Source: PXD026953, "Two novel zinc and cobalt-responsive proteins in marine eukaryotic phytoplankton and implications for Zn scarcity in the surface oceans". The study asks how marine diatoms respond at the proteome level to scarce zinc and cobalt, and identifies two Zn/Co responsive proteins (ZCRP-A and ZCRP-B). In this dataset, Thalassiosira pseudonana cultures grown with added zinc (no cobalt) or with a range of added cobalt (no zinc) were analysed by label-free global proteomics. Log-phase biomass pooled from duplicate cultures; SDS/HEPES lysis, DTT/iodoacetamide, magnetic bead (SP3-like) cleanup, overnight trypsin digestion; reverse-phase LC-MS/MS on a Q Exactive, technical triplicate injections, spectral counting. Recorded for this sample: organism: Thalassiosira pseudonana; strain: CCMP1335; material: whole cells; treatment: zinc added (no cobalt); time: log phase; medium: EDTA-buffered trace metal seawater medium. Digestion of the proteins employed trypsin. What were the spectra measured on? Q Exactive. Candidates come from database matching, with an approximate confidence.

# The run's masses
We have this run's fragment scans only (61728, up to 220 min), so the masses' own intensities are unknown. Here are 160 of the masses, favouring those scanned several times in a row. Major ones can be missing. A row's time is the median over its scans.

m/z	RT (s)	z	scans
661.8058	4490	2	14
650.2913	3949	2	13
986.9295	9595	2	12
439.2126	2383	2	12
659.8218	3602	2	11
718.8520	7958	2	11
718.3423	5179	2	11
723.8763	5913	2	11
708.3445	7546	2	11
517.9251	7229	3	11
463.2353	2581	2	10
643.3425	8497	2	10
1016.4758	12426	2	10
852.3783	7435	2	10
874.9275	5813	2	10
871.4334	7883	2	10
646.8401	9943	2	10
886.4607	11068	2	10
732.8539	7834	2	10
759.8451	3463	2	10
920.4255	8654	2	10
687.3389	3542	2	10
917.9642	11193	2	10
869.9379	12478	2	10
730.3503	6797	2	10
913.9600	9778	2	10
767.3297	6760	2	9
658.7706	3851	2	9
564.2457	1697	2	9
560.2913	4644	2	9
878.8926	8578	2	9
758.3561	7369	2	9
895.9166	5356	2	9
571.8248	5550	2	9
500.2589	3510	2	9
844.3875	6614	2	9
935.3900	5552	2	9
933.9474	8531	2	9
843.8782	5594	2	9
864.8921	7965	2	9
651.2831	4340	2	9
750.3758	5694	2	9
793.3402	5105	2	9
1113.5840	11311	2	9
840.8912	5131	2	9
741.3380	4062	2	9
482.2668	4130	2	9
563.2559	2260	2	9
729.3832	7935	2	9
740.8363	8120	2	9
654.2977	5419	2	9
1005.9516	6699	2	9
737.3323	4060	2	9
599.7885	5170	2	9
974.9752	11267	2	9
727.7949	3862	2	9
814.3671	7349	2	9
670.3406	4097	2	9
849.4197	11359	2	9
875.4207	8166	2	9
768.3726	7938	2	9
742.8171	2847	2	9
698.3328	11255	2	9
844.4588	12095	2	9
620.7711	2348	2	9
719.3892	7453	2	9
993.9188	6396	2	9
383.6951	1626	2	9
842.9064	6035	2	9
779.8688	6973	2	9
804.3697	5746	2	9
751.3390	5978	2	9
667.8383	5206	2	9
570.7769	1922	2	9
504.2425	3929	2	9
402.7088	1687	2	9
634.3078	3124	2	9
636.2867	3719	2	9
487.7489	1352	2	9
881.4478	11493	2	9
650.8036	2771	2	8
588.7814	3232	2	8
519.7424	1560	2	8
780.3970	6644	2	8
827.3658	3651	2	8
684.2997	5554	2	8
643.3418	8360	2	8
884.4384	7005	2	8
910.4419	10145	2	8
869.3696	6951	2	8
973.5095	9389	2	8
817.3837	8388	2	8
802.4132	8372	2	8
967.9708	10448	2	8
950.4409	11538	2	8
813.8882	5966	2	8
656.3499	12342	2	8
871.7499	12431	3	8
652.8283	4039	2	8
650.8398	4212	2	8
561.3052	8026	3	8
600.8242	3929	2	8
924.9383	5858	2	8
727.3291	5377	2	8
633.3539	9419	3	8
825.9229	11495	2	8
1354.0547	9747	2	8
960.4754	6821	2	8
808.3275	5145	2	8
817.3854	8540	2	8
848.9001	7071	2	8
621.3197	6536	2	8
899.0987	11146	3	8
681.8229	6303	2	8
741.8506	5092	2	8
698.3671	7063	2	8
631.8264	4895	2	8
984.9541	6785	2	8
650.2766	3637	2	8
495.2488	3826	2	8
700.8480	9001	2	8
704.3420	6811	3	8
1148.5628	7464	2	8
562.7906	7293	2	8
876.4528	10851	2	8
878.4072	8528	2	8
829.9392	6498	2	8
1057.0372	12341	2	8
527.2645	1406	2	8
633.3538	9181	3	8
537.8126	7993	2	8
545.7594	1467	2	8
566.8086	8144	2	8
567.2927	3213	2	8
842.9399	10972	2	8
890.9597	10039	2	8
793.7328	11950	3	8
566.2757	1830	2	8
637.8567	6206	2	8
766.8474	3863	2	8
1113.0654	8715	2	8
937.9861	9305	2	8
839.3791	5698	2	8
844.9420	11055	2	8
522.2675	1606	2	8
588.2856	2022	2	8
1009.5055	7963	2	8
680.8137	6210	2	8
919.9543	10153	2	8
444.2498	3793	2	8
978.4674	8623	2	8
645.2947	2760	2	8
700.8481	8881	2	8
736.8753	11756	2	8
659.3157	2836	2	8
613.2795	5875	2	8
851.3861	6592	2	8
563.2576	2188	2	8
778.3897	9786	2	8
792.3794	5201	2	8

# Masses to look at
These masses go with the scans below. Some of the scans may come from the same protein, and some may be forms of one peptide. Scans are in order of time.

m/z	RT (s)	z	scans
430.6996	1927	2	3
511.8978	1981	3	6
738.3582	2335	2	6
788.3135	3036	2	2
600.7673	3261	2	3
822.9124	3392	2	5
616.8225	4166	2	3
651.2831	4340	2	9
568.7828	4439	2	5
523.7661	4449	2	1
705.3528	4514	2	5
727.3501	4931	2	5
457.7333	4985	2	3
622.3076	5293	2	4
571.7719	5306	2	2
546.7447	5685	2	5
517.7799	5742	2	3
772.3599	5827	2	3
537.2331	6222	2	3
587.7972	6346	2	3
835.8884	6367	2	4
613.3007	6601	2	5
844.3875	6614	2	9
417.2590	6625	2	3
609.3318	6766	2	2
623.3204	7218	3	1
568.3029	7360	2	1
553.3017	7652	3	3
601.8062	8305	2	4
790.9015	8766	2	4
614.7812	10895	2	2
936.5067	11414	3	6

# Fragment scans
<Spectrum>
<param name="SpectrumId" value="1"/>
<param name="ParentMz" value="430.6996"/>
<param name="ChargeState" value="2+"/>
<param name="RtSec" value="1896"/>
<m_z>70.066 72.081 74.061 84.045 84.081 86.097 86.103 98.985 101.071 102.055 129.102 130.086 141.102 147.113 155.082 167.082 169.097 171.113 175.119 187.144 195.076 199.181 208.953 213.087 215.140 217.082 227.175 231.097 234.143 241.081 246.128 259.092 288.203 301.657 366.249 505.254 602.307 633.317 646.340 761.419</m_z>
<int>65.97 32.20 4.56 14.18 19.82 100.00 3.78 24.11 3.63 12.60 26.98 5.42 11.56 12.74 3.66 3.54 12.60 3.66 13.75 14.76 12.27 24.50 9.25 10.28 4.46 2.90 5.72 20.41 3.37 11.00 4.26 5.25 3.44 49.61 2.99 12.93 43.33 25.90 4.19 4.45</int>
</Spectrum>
Identified fragments:
mz,ion
175.119,y1 +R
288.203,y2 +I
505.254,y4 +GC[+57.0215]
602.307,y5 +P
301.657,y5++
259.092,b2 +EE
241.081,b2-H2O
102.055,a1
231.097,a2
155.082,PG internal
70.066,imm. P
84.045,imm. E-H2O
86.097,imm. L/I
Call: EEPGC[+57.0215]IR
How sure: 0.55
Source protein: ABM domain-containing protein (THAPSDRAFT_bd298, B8LE22, Thalassiosira pseudonana), if the peptide is right

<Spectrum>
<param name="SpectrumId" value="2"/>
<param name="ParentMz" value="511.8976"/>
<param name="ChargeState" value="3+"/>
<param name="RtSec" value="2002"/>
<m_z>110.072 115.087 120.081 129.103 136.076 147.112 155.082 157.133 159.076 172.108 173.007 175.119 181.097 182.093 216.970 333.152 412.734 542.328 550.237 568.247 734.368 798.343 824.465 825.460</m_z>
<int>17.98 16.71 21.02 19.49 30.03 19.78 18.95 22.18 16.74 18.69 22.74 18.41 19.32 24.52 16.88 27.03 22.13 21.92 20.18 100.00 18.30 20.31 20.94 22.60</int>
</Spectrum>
Identified fragments:
mz,ion
147.112,y1 +K
798.343,y8
159.076,b2 +SA
568.247,b6
333.152,b7++ +P
129.103,y1-H2O
550.237,b6-H2O
110.072,imm. H
Call: SAHGTNPASAAM[+15.9949]AGM[+15.9949]K
How sure: 0.85
Source protein: Glycine cleavage system P protein (GDCP, B8BX31, Thalassiosira pseudonana)

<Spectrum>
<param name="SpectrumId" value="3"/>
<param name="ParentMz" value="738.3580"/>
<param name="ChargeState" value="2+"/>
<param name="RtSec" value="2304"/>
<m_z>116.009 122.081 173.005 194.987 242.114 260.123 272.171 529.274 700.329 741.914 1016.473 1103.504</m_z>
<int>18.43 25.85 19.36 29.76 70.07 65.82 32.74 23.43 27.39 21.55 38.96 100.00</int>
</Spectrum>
Identified fragments:
mz,ion
272.171,y2 +PR
529.274,y4 +EQ
700.329,y6 +GN
1016.473,y9 +SQT
1103.504,y10 +S
260.123,b3 +SAT
242.114,b3-H2O
Call: SATISSQTGNEQPR
How sure: 0.90
Source protein: Dihydroorotate dehydrogenase (fumarate) (THAPSDRAFT_262575, B8C398, Thalassiosira pseudonana)

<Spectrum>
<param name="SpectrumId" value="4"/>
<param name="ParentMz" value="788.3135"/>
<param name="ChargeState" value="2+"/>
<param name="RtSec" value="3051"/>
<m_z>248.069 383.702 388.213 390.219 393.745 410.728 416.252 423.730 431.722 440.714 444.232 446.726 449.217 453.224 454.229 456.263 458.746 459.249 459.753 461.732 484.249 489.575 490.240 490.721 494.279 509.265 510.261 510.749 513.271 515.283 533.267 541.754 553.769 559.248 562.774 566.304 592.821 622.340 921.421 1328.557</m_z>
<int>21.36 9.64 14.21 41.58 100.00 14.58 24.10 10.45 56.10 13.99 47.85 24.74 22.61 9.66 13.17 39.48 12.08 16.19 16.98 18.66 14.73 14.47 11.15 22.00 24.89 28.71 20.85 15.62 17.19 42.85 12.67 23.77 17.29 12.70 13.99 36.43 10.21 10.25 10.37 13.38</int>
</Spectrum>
Identified fragments:
mz,ion
921.421,y9
1328.557,y12 +YDE
248.069,b2 +SC[+57.0215]
Call: SC[+57.0215]YDEDGVETTSGR
How sure: 0.60
Source protein: SSD domain-containing protein (THAPSDRAFT_21161, B8BTM9, Thalassiosira pseudonana), if the peptide is right

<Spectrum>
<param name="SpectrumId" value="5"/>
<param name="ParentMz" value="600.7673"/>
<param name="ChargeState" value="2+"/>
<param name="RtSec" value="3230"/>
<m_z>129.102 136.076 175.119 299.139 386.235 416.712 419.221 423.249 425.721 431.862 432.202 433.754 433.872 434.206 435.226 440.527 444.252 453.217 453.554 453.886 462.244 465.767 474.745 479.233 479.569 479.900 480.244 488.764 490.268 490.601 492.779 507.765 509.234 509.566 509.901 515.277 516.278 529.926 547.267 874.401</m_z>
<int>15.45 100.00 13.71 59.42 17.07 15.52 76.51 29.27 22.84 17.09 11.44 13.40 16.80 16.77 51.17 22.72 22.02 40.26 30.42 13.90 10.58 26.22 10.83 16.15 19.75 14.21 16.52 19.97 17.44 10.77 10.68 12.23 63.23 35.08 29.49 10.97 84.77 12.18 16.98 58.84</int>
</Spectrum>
Identified fragments:
mz,ion
175.119,y1 +R
874.401,y8
299.139,a2
136.076,imm. Y
Call: YYGGNENIDR
How sure: 0.60
Source protein: Serine hydroxymethyltransferase (THAPS_269942, B5YLQ7, Thalassiosira pseudonana), if the peptide is right

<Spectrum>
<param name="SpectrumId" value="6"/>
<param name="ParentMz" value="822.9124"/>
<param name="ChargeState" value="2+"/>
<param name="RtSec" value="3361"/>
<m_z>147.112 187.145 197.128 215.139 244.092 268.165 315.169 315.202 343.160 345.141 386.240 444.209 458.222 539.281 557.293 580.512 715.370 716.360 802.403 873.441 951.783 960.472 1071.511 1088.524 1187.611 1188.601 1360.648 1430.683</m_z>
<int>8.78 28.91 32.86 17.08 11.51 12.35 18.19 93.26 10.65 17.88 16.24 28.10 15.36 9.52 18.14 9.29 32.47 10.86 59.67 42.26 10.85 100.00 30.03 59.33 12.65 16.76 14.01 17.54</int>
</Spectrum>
Identified fragments:
mz,ion
147.112,y1 +K
315.202,y3 +PA
386.240,y4 +A
715.370,y9
802.403,y10 +S
873.441,y11 +A
960.472,y12 +S
1088.524,y13 +Q
1187.611,y14 +V
1430.683,y17 +AGD
215.139,b2 +IT
458.222,b5 +AGD
557.293,b6 +V
1071.511,y13-NH3
197.128,b2-H2O
268.165,b3-H2O
539.281,b6-H2O
187.145,a2
244.092,AGD internal
343.160,DVQ internal
345.141,TAGD internal
Call: ITAGDVQSASSGGGAAPAK
How sure: 0.99
Source protein: Dihydrolipoamide acetyltransferase component of pyruvate dehydrogenase complex (THAPSDRAFT_547, B8C488, Thalassiosira pseudonana)

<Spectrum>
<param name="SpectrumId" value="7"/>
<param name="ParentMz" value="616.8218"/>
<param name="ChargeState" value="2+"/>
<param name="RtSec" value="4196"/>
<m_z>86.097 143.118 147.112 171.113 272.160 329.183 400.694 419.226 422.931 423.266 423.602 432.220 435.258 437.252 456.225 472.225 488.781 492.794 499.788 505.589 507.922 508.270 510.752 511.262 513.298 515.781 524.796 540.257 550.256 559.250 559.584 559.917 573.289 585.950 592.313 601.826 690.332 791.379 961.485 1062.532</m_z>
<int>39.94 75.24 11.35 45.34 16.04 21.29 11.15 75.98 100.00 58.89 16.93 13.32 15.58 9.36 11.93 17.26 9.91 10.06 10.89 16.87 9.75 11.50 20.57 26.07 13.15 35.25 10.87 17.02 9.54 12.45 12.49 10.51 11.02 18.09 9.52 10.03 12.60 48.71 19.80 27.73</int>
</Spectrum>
Identified fragments:
mz,ion
147.112,y1 +K
690.332,y6
791.379,y7 +T
961.485,y9 +GI
1062.532,y10 +T
171.113,b2 +AV
272.160,b3 +T
329.183,b4 +G
143.118,a2
86.097,imm. L/I
Call: AVTGITEEDVAK
How sure: 0.99
Source protein: Glycine cleavage system P protein (GDCP, B8BX31, Thalassiosira pseudonana)

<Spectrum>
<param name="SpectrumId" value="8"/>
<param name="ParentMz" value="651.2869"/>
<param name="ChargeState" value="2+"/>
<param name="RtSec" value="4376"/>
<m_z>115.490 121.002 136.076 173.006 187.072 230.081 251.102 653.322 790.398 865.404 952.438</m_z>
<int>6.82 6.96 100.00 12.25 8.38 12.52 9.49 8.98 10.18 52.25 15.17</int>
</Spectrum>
Identified fragments:
mz,ion
653.322,y5
865.404,y7 +PD
952.438,y8 +S
187.072,b2 +AD
251.102,YS internal
136.076,imm. Y
Call: ADYSPDSVEYR
How sure: 0.90
Source protein: Probable bifunctional purine synthesis protein (THAPSDRAFT_28330, B8C300, Thalassiosira pseudonana)

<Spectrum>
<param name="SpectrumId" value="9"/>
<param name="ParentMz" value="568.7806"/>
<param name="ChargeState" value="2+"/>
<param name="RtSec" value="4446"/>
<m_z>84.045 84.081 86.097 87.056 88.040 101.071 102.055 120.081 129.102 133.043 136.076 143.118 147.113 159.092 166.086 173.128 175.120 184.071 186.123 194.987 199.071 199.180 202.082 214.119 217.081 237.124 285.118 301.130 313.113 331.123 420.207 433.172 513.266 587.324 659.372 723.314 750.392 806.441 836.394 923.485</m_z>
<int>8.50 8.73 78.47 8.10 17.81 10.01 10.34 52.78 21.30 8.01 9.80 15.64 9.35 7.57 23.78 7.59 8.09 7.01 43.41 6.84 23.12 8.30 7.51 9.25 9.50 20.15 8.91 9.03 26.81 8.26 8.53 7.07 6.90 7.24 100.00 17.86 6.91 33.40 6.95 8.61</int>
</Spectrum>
Identified fragments:
mz,ion
147.113,y1 +K
659.372,y7
806.441,y8 +F
202.082,b3 +GGS
331.123,b4 +E
129.102,y1-H2O
184.071,b3-H2O
313.113,b4-H2O
87.056,a2
199.071,SE-H2O internal
217.081,SE internal
513.266,PSSGAL internal
84.045,imm. E-H2O
84.081,imm. K-NH3
86.097,imm. L/I
102.055,imm. E
120.081,imm. F
Call: GGSEFPSSGALK
How sure: 0.90
Source protein: Superoxide dismutase (THAPSDRAFT_40713, B8C2J5, Thalassiosira pseudonana)

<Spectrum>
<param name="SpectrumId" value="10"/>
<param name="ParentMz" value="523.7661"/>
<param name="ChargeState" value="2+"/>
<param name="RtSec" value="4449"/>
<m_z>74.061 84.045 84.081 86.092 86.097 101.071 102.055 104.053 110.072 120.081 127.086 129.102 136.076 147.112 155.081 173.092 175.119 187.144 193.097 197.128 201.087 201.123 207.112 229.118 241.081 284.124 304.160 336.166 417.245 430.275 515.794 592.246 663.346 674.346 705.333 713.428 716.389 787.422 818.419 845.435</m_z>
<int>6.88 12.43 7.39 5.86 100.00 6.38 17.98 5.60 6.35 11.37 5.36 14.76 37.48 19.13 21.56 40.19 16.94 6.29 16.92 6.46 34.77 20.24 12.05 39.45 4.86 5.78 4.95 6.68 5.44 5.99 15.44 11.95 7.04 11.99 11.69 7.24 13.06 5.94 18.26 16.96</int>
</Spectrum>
Identified fragments:
mz,ion
175.119,y1 +R
304.160,y2 +E
592.246,y4 +C[+57.0215]Q
705.333,y5 +L
818.419,y6 +L
229.118,b2 +VE
201.123,a2
84.045,imm. E-H2O
86.097,imm. L/I
101.071,imm. Q
102.055,imm. E
Call: VELLC[+57.0215]QER
How sure: 0.98
Source protein: Serine hydroxymethyltransferase (THAPS_269942, B5YLQ7, Thalassiosira pseudonana)

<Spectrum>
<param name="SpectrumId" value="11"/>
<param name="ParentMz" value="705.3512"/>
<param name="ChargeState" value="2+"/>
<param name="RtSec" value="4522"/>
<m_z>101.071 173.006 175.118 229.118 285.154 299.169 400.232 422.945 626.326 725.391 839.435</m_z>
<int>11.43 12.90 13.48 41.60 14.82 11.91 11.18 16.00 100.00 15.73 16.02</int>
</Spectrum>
Identified fragments:
mz,ion
175.118,y1 +R
400.232,y4 +GAP
626.326,y6 +PE
725.391,y7 +V
839.435,y8 +N
229.118,b2 +ID
101.071,imm. Q
Call: IDVDQNVPEGAPR
How sure: 0.99
Source protein: WW domain-containing protein (THAPSDRAFT_22623, B8C257, Thalassiosira pseudonana)

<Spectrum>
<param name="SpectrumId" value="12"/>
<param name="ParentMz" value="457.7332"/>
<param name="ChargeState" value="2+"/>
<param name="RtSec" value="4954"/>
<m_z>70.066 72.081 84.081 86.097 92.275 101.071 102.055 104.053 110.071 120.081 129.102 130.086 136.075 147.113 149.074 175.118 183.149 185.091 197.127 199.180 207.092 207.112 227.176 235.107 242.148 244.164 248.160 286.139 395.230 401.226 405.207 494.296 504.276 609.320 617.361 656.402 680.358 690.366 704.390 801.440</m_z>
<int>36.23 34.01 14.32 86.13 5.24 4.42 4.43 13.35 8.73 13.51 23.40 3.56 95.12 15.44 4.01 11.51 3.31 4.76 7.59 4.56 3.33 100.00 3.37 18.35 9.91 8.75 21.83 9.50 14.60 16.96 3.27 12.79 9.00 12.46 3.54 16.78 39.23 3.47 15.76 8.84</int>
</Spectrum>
Identified fragments:
mz,ion
147.113,y1 +K
248.160,y2 +T
395.230,y3 +F
494.296,y4 +V
609.320,y5 +D
680.358,y6 +A
235.107,b2 +AY
129.102,y1-H2O
130.086,y1-NH3
207.112,a2
286.139,ADV internal
72.081,imm. V
84.081,imm. K-NH3
120.081,imm. F
136.075,imm. Y
Call: AYADVFTK
How sure: 0.99
Source protein: glyceraldehyde-3-phosphate dehydrogenase (phosphorylating) (THAPSDRAFT_28239, B8C246, Thalassiosira pseudonana)

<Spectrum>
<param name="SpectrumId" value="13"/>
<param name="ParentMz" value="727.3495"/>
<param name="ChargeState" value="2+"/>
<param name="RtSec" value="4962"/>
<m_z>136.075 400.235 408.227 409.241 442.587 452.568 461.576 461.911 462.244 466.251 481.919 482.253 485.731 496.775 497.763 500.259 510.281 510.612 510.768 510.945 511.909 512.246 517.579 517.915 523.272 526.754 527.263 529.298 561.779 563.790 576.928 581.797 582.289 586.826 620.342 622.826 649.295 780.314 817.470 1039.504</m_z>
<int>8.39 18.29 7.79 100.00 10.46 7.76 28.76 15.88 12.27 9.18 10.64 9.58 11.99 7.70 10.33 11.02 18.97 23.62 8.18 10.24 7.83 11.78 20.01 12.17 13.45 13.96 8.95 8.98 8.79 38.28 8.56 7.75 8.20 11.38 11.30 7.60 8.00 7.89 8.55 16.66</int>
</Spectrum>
Identified fragments:
mz,ion
1039.504,y8
512.246,b5
561.779,y9-H2O++
136.075,imm. Y
Call: QANTPEFVEYQK
How sure: 0.60
Source protein: Serine hydroxymethyltransferase (THAPS_269942, B5YLQ7, Thalassiosira pseudonana), if the peptide is right

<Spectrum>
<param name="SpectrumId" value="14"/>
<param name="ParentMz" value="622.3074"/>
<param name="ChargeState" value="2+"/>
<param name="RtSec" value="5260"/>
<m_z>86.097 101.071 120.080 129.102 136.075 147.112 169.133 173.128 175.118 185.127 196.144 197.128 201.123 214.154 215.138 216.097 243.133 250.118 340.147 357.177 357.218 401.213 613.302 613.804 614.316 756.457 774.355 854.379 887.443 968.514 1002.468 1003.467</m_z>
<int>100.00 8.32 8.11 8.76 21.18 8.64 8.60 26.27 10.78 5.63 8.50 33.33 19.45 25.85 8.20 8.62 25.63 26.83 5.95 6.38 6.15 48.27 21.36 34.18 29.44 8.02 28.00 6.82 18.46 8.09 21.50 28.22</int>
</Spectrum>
Identified fragments:
mz,ion
175.118,y1 +R
401.213,y3 +PE
614.316,y5 +NV
774.355,y6 +C[+57.0215]
887.443,y7 +L
1002.468,y8 +D
357.177,b3 +QLD
340.147,b3-NH3
101.071,a1
214.154,a2
613.302,precursor-H2O++
613.804,precursor-NH3++
169.133,VP-CO internal
197.128,VP internal
86.097,imm. L/I
Call: QLDLC[+57.0215]NVPER
How sure: 0.99
Source protein: Aspartate-ammonia ligase (ASA, B8CCA0, Thalassiosira pseudonana)

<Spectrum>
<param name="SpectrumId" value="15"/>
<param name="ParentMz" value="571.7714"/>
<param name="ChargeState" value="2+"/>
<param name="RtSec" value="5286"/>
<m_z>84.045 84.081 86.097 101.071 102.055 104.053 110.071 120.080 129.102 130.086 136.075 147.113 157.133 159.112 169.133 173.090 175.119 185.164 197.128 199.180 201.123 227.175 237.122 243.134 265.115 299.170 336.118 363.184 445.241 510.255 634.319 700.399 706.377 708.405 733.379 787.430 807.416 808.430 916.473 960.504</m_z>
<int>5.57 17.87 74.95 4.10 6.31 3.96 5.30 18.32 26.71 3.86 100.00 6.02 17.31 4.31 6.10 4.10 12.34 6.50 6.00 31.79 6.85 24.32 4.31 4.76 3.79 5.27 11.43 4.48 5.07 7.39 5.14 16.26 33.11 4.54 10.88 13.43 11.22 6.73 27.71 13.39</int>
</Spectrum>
Identified fragments:
mz,ion
147.113,y1 +K
363.184,y3 +TD
510.255,y4 +F
706.377,y6 +PV
807.416,y7 +T
336.118,b3 +DGY
129.102,y1-H2O
130.086,y1-NH3
445.241,TPVF internal
84.081,imm. K-NH3
120.080,imm. F
136.075,imm. Y
Call: DGYTPVFTDK
How sure: 0.99
Source protein: Aspartate-ammonia ligase (ASA, B8CCA0, Thalassiosira pseudonana)

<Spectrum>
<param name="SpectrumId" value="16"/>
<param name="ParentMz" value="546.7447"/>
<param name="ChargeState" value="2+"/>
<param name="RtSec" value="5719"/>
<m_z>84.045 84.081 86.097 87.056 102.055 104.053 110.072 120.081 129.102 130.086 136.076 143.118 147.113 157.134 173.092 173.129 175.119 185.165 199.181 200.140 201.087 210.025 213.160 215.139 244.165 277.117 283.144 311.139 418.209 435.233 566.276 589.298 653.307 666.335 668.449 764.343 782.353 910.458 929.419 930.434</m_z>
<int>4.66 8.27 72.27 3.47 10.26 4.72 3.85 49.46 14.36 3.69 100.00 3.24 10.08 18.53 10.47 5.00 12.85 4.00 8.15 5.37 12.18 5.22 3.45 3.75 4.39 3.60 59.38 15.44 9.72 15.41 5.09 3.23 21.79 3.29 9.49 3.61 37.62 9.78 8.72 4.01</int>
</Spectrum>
Identified fragments:
mz,ion
175.119,y1 +R
435.233,y3 +PY
566.276,y4 +M
653.307,y5 +S
782.353,y6 +E
929.419,y7 +F
311.139,b2 +YF
418.209,y3-NH3
764.343,y6-H2O
283.144,a2
277.117,FE internal
84.045,imm. E-H2O
102.055,imm. E
104.053,imm. M
120.081,imm. F
136.076,imm. Y
Call: YFESMPYR
How sure: 0.99
Source protein: Serine hydroxymethyltransferase (THAPS_269942, B5YLQ7, Thalassiosira pseudonana)

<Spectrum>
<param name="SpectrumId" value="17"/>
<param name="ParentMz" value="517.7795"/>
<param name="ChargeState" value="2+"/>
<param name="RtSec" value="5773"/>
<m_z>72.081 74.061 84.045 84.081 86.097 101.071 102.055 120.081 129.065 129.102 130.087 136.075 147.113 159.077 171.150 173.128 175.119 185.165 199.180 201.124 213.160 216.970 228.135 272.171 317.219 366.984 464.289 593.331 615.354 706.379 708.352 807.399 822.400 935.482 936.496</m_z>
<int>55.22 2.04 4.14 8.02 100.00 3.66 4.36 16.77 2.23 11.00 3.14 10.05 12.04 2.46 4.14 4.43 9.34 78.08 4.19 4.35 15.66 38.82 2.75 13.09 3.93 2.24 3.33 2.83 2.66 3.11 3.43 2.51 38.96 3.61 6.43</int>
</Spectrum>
Identified fragments:
mz,ion
147.113,y1 +K
317.219,y3 +GI
464.289,y4 +F
593.331,y5 +E
708.352,y6 +D
822.400,y7 +N
935.482,y8 +I
213.160,b2 +VI
129.102,y1-H2O
130.087,y1-NH3
185.165,a2
228.135,IN internal
72.081,imm. V
84.045,imm. E-H2O
84.081,imm. K-NH3
86.097,imm. L/I
102.055,imm. E
120.081,imm. F
Call: VINDEFGIK
How sure: 0.80
Next best: VINDEFGLK (prob. 0.15)
Source protein: glyceraldehyde-3-phosphate dehydrogenase (phosphorylating) (THAPSDRAFT_28239, B8C246, Thalassiosira pseudonana)

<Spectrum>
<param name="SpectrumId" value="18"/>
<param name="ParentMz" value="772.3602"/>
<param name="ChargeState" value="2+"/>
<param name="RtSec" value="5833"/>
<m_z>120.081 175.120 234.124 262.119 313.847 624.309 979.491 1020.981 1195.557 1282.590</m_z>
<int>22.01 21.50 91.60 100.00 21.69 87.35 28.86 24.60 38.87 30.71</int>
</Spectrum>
Identified fragments:
mz,ion
175.120,y1 +R
624.309,y5
979.491,y8 +NQI
1195.557,y10 +SE
262.119,b2 +NF
1282.590,b11
234.124,a2
120.081,imm. F
Call: NFSSENQISQFSR
How sure: 0.99
Source protein: SSD domain-containing protein (THAPSDRAFT_21161, B8BTM9, Thalassiosira pseudonana)

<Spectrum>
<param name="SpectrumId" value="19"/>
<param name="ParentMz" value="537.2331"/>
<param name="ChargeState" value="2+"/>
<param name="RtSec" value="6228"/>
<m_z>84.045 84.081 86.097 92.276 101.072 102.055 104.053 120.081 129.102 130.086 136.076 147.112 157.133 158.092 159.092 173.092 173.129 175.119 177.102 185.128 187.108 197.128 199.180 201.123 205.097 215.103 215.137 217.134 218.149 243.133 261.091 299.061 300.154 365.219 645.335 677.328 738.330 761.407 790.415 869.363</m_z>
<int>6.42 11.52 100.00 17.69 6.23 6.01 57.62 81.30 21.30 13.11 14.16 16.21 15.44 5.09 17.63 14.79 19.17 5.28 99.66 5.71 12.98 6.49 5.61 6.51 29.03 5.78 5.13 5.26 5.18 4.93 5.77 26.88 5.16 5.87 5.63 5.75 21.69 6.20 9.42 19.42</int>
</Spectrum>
Identified fragments:
mz,ion
147.112,y1 +K
218.149,y2 +A
365.219,y3 +F
738.330,y6 +EED
869.363,y7 +M
205.097,b2 +GF
129.102,y1-H2O
130.086,y1-NH3
201.123,y2-NH3
177.102,a2
261.091,ME internal
84.045,imm. E-H2O
84.081,imm. K-NH3
102.055,imm. E
104.053,imm. M
120.081,imm. F
Call: GFMEEDFAK
How sure: 0.99
Source protein: Serine hydroxymethyltransferase (THAPS_269942, B5YLQ7, Thalassiosira pseudonana)

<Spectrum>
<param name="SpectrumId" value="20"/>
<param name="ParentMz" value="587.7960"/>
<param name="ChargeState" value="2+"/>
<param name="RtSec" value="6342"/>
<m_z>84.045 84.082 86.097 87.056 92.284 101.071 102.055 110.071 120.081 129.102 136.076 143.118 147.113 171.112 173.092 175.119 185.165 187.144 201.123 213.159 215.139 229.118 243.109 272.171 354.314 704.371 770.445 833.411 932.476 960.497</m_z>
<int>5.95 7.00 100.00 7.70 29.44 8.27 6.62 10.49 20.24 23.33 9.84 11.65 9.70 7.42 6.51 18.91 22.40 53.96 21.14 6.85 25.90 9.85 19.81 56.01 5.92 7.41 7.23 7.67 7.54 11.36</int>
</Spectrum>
Identified fragments:
mz,ion
175.119,y1 +R
704.371,y5
833.411,y6 +E
932.476,y7 +V
243.109,b2 +NQ
87.056,a1
84.045,imm. E-H2O
86.097,imm. L/I
101.071,imm. Q
102.055,imm. E
Call: NQVETLWER
How sure: 0.80
Source protein: Uncharacterized protein (CTEN210_13813, A0AAD3D4H0, Chaetoceros tenuissimus), if the peptide is right

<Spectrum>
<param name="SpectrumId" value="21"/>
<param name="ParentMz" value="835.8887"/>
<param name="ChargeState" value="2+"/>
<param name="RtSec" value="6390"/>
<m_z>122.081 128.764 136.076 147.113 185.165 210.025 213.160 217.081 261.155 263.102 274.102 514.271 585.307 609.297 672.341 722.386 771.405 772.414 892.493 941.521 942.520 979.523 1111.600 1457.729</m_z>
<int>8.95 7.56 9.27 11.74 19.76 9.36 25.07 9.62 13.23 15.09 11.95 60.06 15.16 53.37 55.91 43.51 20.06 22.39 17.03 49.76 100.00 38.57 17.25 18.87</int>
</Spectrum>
Identified fragments:
mz,ion
147.113,y1 +K
261.155,y2 +N
609.297,y5 +GYQ
722.386,y6 +L
892.493,y8 +GI
979.523,y9 +S
274.102,SEG internal
136.076,imm. Y
Call: EASEGSMSGILGYQNK
How sure: 0.90
Source protein: glyceraldehyde-3-phosphate dehydrogenase (phosphorylating) (THAPSDRAFT_28239, B8C246, Thalassiosira pseudonana)

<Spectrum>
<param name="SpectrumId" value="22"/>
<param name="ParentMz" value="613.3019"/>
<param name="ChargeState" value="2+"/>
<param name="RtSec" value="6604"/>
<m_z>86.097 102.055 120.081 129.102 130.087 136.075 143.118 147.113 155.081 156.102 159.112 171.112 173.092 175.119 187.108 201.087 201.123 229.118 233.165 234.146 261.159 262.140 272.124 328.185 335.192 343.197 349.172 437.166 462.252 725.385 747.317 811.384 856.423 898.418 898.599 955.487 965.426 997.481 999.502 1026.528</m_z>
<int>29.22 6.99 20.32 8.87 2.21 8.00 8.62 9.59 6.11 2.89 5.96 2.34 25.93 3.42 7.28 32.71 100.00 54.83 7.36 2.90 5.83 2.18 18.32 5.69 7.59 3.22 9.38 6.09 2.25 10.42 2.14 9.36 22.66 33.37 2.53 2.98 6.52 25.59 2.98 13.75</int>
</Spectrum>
Identified fragments:
mz,ion
147.113,y1 +K
262.140,y2 +D
349.172,y3 +S
462.252,y4 +I
811.384,y7 +SDF
898.418,y8 +S
997.481,y9 +V
229.118,b2 +DI
328.185,b3 +V
129.102,y1-H2O
130.087,y1-NH3
201.123,a2
159.112,VS-CO internal
187.108,VS internal
233.165,FI-CO internal
261.159,FI internal
437.166,SSDF internal
86.097,imm. L/I
120.081,imm. F
Call: DIVSSDFISDK
How sure: 0.99
Source protein: glyceraldehyde-3-phosphate dehydrogenase (phosphorylating) (THAPSDRAFT_28239, B8C246, Thalassiosira pseudonana)

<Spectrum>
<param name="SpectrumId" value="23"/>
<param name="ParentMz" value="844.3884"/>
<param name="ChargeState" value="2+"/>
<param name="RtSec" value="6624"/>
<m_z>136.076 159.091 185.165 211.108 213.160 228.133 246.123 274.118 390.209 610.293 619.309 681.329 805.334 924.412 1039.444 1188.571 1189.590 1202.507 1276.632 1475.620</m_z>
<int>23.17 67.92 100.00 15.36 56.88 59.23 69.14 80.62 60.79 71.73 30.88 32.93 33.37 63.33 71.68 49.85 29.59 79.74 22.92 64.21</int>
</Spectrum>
Identified fragments:
mz,ion
390.209,y3 +SQR
610.293,y5 +GY
681.329,y6 +A
924.412,y8 +NE
1039.444,y9 +D
1202.507,y10 +Y
1475.620,y12 +SW
213.160,b2 +LV
185.165,a2
246.123,SW-CO internal
274.118,SW internal
136.076,imm. Y
159.091,imm. W
Call: LVSWYDNEAGYSQR
How sure: 0.99
Source protein: glyceraldehyde-3-phosphate dehydrogenase (phosphorylating) (THAPSDRAFT_28239, B8C246, Thalassiosira pseudonana)

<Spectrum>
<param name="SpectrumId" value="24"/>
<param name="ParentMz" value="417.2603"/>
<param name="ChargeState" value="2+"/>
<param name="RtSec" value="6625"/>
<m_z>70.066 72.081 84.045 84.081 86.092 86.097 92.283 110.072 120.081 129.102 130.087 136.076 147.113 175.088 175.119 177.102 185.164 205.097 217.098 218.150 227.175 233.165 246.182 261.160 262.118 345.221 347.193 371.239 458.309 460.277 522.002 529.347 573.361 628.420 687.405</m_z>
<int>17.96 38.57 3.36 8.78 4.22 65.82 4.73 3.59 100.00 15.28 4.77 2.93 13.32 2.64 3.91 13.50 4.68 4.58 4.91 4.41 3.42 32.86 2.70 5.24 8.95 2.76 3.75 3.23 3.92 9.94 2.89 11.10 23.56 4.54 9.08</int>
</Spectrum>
Identified fragments:
mz,ion
147.113,y1 +K
218.150,y2 +A
347.193,y3 +E
460.277,y4 +L
573.361,y5 +I
261.160,b2 +FI
687.405,b6
129.102,y1-H2O
130.087,y1-NH3
233.165,a2
227.175,II internal
84.045,imm. E-H2O
84.081,imm. K-NH3
86.097,imm. L/I
120.081,imm. F
Call: FIILEAK
How sure: 0.85
Source protein: Probable bifunctional purine synthesis protein (THAPSDRAFT_28330, B8C300, Thalassiosira pseudonana)

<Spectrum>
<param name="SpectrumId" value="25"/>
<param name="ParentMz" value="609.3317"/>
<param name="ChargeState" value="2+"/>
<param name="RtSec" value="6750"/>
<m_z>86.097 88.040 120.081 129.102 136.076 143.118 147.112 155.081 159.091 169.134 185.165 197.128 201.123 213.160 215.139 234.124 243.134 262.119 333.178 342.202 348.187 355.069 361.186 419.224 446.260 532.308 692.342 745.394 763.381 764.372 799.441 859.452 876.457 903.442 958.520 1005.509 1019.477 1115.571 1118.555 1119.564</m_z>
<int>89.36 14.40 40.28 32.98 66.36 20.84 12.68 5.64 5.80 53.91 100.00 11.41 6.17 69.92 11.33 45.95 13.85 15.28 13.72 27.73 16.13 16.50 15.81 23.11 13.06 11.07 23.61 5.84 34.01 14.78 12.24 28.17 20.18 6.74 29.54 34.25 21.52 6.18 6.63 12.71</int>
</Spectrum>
Identified fragments:
mz,ion
147.112,y1 +K
348.187,y3 +SN
419.224,y4 +A
532.308,y5 +I
692.342,y6 +C[+57.0215]
763.381,y7 +A
876.457,y8 +L
1005.509,y9 +E
213.160,b2 +VL
342.202,b3 +E
799.441,b7
129.102,y1-H2O
185.165,a2
215.139,LE-CO internal
243.134,LE internal
86.097,imm. L/I
Call: VLELAC[+57.0215]IASNK
How sure: 0.99
Source protein: Serine hydroxymethyltransferase (THAPS_269942, B5YLQ7, Thalassiosira pseudonana)

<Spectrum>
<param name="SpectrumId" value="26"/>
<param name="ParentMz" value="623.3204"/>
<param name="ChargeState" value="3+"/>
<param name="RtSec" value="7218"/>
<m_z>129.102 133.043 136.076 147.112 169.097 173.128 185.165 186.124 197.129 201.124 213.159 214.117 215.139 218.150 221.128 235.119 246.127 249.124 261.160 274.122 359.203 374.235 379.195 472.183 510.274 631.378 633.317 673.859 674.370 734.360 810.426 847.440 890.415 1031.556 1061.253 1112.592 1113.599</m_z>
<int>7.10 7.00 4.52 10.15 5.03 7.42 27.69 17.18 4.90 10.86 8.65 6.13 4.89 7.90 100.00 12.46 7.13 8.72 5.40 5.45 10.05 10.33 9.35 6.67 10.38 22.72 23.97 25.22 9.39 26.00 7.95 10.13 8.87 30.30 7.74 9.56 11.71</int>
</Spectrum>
Identified fragments:
mz,ion
147.112,y1 +K
218.150,y2 +A
374.235,y4 +GV
631.378,y7 +GSI
1112.592,y14
673.859,y16++ +PH
810.426,y18++ +C[+57.0215]I
249.124,b2 +TF
129.102,y1-H2O
201.124,y2-NH3
221.128,a2
214.117,GVG internal
235.119,PH internal
246.127,C[+57.0215]I-CO internal
274.122,C[+57.0215]I internal
133.043,imm. C(cam)
1113.599,y14 M+1
Call: TFC[+57.0215]IPHGGGGPGVGSIGVAK
How sure: 0.90
Source protein: Glycine cleavage system P protein (GDCP, B8BX31, Thalassiosira pseudonana)

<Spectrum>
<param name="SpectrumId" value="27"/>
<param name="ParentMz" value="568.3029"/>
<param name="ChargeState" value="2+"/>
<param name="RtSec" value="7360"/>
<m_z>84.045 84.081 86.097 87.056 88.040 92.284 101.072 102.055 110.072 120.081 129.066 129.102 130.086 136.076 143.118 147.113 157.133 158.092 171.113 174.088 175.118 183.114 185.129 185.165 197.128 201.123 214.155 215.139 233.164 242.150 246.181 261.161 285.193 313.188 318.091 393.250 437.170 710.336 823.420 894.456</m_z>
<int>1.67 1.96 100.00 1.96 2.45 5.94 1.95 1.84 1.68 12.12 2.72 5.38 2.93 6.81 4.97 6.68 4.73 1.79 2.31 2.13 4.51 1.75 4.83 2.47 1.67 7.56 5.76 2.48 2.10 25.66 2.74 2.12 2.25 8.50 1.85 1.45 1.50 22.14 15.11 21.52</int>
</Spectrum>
Identified fragments:
mz,ion
147.113,y1 +K
246.181,y2 +V
393.250,y3 +F
710.336,y6 +SDD
823.420,y7 +L
894.456,y8 +A
129.066,b2 +AG
242.150,b3 +I
313.188,b4 +A
129.102,y1-H2O
130.086,y1-NH3
101.072,a2
214.155,a3
285.193,a4
143.118,GI-CO internal
157.133,IA-CO internal
171.113,GI internal
183.114,LS-H2O internal
185.129,IA internal
201.123,LS internal
318.091,SDD internal
84.081,imm. K-NH3
86.097,imm. L/I
88.040,imm. D
120.081,imm. F
Call: AGIALSDDFVK
How sure: 0.99
Source protein: glyceraldehyde-3-phosphate dehydrogenase (phosphorylating) (THAPSDRAFT_28239, B8C246, Thalassiosira pseudonana)

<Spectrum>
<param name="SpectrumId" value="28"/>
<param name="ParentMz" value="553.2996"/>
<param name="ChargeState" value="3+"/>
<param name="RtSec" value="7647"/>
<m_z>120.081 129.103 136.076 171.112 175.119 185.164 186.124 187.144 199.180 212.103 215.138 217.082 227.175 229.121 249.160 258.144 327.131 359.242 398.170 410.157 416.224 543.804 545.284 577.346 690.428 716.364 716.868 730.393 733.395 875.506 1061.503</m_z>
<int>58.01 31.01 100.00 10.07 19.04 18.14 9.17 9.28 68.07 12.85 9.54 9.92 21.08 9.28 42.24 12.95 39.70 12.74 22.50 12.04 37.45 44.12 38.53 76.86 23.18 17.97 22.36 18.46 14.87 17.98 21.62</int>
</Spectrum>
Identified fragments:
mz,ion
175.119,y1 +R
545.284,y4 +PC[+57.0215]L
730.393,y6 +GK
1061.503,y9 +DSE
716.364,y13++
227.175,b2 +II
733.395,b14-H2O++
199.180,a2
258.144,GVT internal
716.868,y13++ M+1
Call: IIGVTIDSEGKPC[+57.0215]LR
How sure: 0.80
Source protein: Glycine cleavage system P protein (GDCP, B8BX31, Thalassiosira pseudonana), if the peptide is right
Likely co-fragmented peptide: QTNAIFAAIR, 2+, precursor 552.81. Ions: y3 359.242, y5 577.346, y6 690.428, y8 875.506

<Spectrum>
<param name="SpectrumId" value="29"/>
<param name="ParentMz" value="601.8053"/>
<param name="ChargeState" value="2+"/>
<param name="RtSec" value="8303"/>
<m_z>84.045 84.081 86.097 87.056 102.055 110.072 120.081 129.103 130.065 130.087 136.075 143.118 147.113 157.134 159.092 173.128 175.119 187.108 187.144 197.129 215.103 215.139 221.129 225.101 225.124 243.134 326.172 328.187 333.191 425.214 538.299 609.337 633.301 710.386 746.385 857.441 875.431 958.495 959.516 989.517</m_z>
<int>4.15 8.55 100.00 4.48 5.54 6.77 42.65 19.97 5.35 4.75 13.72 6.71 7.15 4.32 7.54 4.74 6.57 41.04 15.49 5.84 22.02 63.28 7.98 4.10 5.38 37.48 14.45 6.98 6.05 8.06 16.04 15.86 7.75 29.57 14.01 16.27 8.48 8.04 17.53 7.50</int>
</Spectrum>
Identified fragments:
mz,ion
147.113,y1 +K
333.191,y2 +W
633.301,y5 +GEN
746.385,y6 +L
875.431,y7 +E
215.103,b2 +DV
328.187,b3 +L
129.103,y1-H2O
130.087,y1-NH3
187.108,a2
84.045,imm. E-H2O
84.081,imm. K-NH3
86.097,imm. L/I
87.056,imm. N
102.055,imm. E
159.092,imm. W
Call: DVLELGENWK
How sure: 0.99
Source protein: Dihydrolipoamide acetyltransferase component of pyruvate dehydrogenase complex (THAPSDRAFT_547, B8C488, Thalassiosira pseudonana)

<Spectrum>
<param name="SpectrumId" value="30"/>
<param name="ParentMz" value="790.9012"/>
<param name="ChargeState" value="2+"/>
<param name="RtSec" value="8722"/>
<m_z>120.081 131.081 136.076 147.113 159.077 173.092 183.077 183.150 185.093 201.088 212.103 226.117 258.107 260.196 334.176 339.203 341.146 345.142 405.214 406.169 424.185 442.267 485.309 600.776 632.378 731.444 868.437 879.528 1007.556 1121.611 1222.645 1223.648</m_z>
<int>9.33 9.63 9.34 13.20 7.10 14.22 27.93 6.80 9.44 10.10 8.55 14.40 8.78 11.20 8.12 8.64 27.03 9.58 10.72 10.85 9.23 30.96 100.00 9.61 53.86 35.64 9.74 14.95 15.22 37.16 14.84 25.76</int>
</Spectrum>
Identified fragments:
mz,ion
147.113,y1 +K
260.196,y2 +I
485.309,y4 +PQ
632.378,y5 +F
731.444,y6 +V
1007.556,y8 +EF
1121.611,y9 +N
1222.645,y10 +T
201.088,b2 +EA
258.107,b3 +G
183.077,b2-H2O
341.146,b4-H2O
173.092,a2
131.081,GT-CO internal
159.077,GT internal
226.117,PQ internal
339.203,PQI internal
345.142,TNE internal
120.081,imm. F
Call: EAGTTNEFVFPQIK
How sure: 0.99
Source protein: glyceraldehyde-3-phosphate dehydrogenase (phosphorylating) (THAPSDRAFT_28239, B8C246, Thalassiosira pseudonana)

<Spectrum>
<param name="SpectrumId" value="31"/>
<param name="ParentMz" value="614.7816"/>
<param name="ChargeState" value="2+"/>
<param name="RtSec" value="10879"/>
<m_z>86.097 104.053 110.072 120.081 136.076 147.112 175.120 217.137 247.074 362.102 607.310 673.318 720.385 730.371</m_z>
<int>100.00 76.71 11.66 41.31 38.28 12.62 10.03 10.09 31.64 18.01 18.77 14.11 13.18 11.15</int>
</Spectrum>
Identified fragments:
mz,ion
147.112,y1 +K
607.310,y5
247.074,b2 +MD
362.102,b3 +D
86.097,imm. L/I
104.053,imm. M
120.081,imm. F
Call: MDDFLSMIEK
How sure: 0.99
Source protein: ABM domain-containing protein (THAPSDRAFT_bd298, B8LE22, Thalassiosira pseudonana)

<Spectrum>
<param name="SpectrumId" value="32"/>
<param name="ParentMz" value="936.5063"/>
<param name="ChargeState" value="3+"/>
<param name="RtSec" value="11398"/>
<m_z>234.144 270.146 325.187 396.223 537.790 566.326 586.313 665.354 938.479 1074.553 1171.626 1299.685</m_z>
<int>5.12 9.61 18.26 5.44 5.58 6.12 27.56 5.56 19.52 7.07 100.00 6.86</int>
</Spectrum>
Identified fragments:
mz,ion
234.144,y2 +SK
1074.553,y10
537.790,y10++
1171.626,y11 +P
586.313,y11++
1299.685,y12 +Q
270.146,b3-H2O
665.354,b7-H2O
325.187,PLN internal
396.223,PANI internal
566.326,PLNLQ internal
Call: STVPANILSSTPLNLQPPLTESEALSK
How sure: 0.60
Source protein: Glycine cleavage system P protein (GDCP, B8BX31, Thalassiosira pseudonana), if the peptide is right

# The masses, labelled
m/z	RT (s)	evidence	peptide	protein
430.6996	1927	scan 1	EEPGC[+57.0215]IR (uncertain)	ABM domain-containing protein (B8LE22), if the peptide is right
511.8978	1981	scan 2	SAHGTNPASAAM[+15.9949]AGM[+15.9949]K	GDCP
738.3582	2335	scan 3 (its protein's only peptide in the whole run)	SATISSQTGNEQPR	Dihydroorotate dehydrogenase (fumarate) (B8C398) (rests on one peptide)
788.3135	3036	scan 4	SC[+57.0215]YDEDGVETTSGR (uncertain)	SSD domain-containing protein (B8BTM9), if the peptide is right
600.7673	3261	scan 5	YYGGNENIDR (uncertain)	Serine hydroxymethyltransferase (B5YLQ7), if the peptide is right
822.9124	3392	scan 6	ITAGDVQSASSGGGAAPAK	Dihydrolipoamide acetyltransferase component of pyruvate dehydrogenase complex (B8C488)
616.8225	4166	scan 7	AVTGITEEDVAK	GDCP
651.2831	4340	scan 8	ADYSPDSVEYR	Probable bifunctional purine synthesis protein (B8C300)
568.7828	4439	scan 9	GGSEFPSSGALK	Superoxide dismutase (B8C2J5)
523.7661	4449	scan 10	VELLC[+57.0215]QER	Serine hydroxymethyltransferase (B5YLQ7)
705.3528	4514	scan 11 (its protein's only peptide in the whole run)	IDVDQNVPEGAPR	WW domain-containing protein (B8C257) (rests on one peptide)
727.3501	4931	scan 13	QANTPEFVEYQK (uncertain)	Serine hydroxymethyltransferase (B5YLQ7), if the peptide is right
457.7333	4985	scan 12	AYADVFTK	glyceraldehyde-3-phosphate dehydrogenase (phosphorylating) (B8C246)
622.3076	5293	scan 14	QLDLC[+57.0215]NVPER	ASA
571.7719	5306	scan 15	DGYTPVFTDK	ASA
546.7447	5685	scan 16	YFESMPYR	Serine hydroxymethyltransferase (B5YLQ7)
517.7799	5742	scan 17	VINDEFGIK (I or L uncertain)	glyceraldehyde-3-phosphate dehydrogenase (phosphorylating) (B8C246)
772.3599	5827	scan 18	NFSSENQISQFSR	SSD domain-containing protein (B8BTM9)
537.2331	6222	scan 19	GFMEEDFAK	Serine hydroxymethyltransferase (B5YLQ7)
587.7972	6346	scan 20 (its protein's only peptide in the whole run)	NQVETLWER (uncertain)	Uncharacterized protein (A0AAD3D4H0), if the peptide is right (rests on one peptide)
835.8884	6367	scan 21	EASEGSMSGILGYQNK	glyceraldehyde-3-phosphate dehydrogenase (phosphorylating) (B8C246)
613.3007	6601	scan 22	DIVSSDFISDK	glyceraldehyde-3-phosphate dehydrogenase (phosphorylating) (B8C246)
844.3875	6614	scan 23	LVSWYDNEAGYSQR	glyceraldehyde-3-phosphate dehydrogenase (phosphorylating) (B8C246)
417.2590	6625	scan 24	FIILEAK	Probable bifunctional purine synthesis protein (B8C300)
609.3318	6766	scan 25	VLELAC[+57.0215]IASNK	Serine hydroxymethyltransferase (B5YLQ7)
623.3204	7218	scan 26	TFC[+57.0215]IPHGGGGPGVGSIGVAK	GDCP
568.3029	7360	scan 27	AGIALSDDFVK	glyceraldehyde-3-phosphate dehydrogenase (phosphorylating) (B8C246)
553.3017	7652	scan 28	IIGVTIDSEGKPC[+57.0215]LR (uncertain)	GDCP, if the peptide is right
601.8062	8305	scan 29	DVLELGENWK	Dihydrolipoamide acetyltransferase component of pyruvate dehydrogenase complex (B8C488)
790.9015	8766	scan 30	EAGTTNEFVFPQIK	glyceraldehyde-3-phosphate dehydrogenase (phosphorylating) (B8C246)
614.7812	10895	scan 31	MDDFLSMIEK	ABM domain-containing protein (B8LE22)
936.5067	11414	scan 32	STVPANILSSTPLNLQPPLTESEALSK (uncertain)	GDCP, if the peptide is right

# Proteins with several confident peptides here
- Scans 2, 7 and 26: 3 peptides of Glycine cleavage system P protein (GDCP, B8BX31, Thalassiosira pseudonana). These scans cover residues 598-613, 704-723 and 828-839 of its 973 residues. Scans 28 and 32 may belong here too.
- Scans 6 and 29: 2 peptides of Dihydrolipoamide acetyltransferase component of pyruvate dehydrogenase complex (THAPSDRAFT_547, B8C488, Thalassiosira pseudonana). These scans cover residues 157-175 and 312-321 of its 426 residues.
- Scans 8 and 24: 2 peptides of Probable bifunctional purine synthesis protein (THAPSDRAFT_28330, B8C300, Thalassiosira pseudonana). These scans cover residues 384-401 of its 616 residues.
- Scans 10, 16, 19 and 25: 4 peptides of Serine hydroxymethyltransferase (THAPS_269942, B5YLQ7, Thalassiosira pseudonana). These scans cover residues 126-133, 200-207, 410-420 and 446-454 of its 531 residues. Scans 5 and 13 may belong here too.
- Scans 12, 17, 21, 22, 23, 27 and 30: 7 peptides of glyceraldehyde-3-phosphate dehydrogenase (phosphorylating) (THAPSDRAFT_28239, B8C246, Thalassiosira pseudonana). These scans cover residues 160-181, 443-451, 544-570 and 579-603 of its 615 residues.
- Scans 14 and 15: 2 peptides of Aspartate-ammonia ligase (ASA, B8CCA0, Thalassiosira pseudonana). These scans cover residues 4-13 and 272-281 of its 356 residues.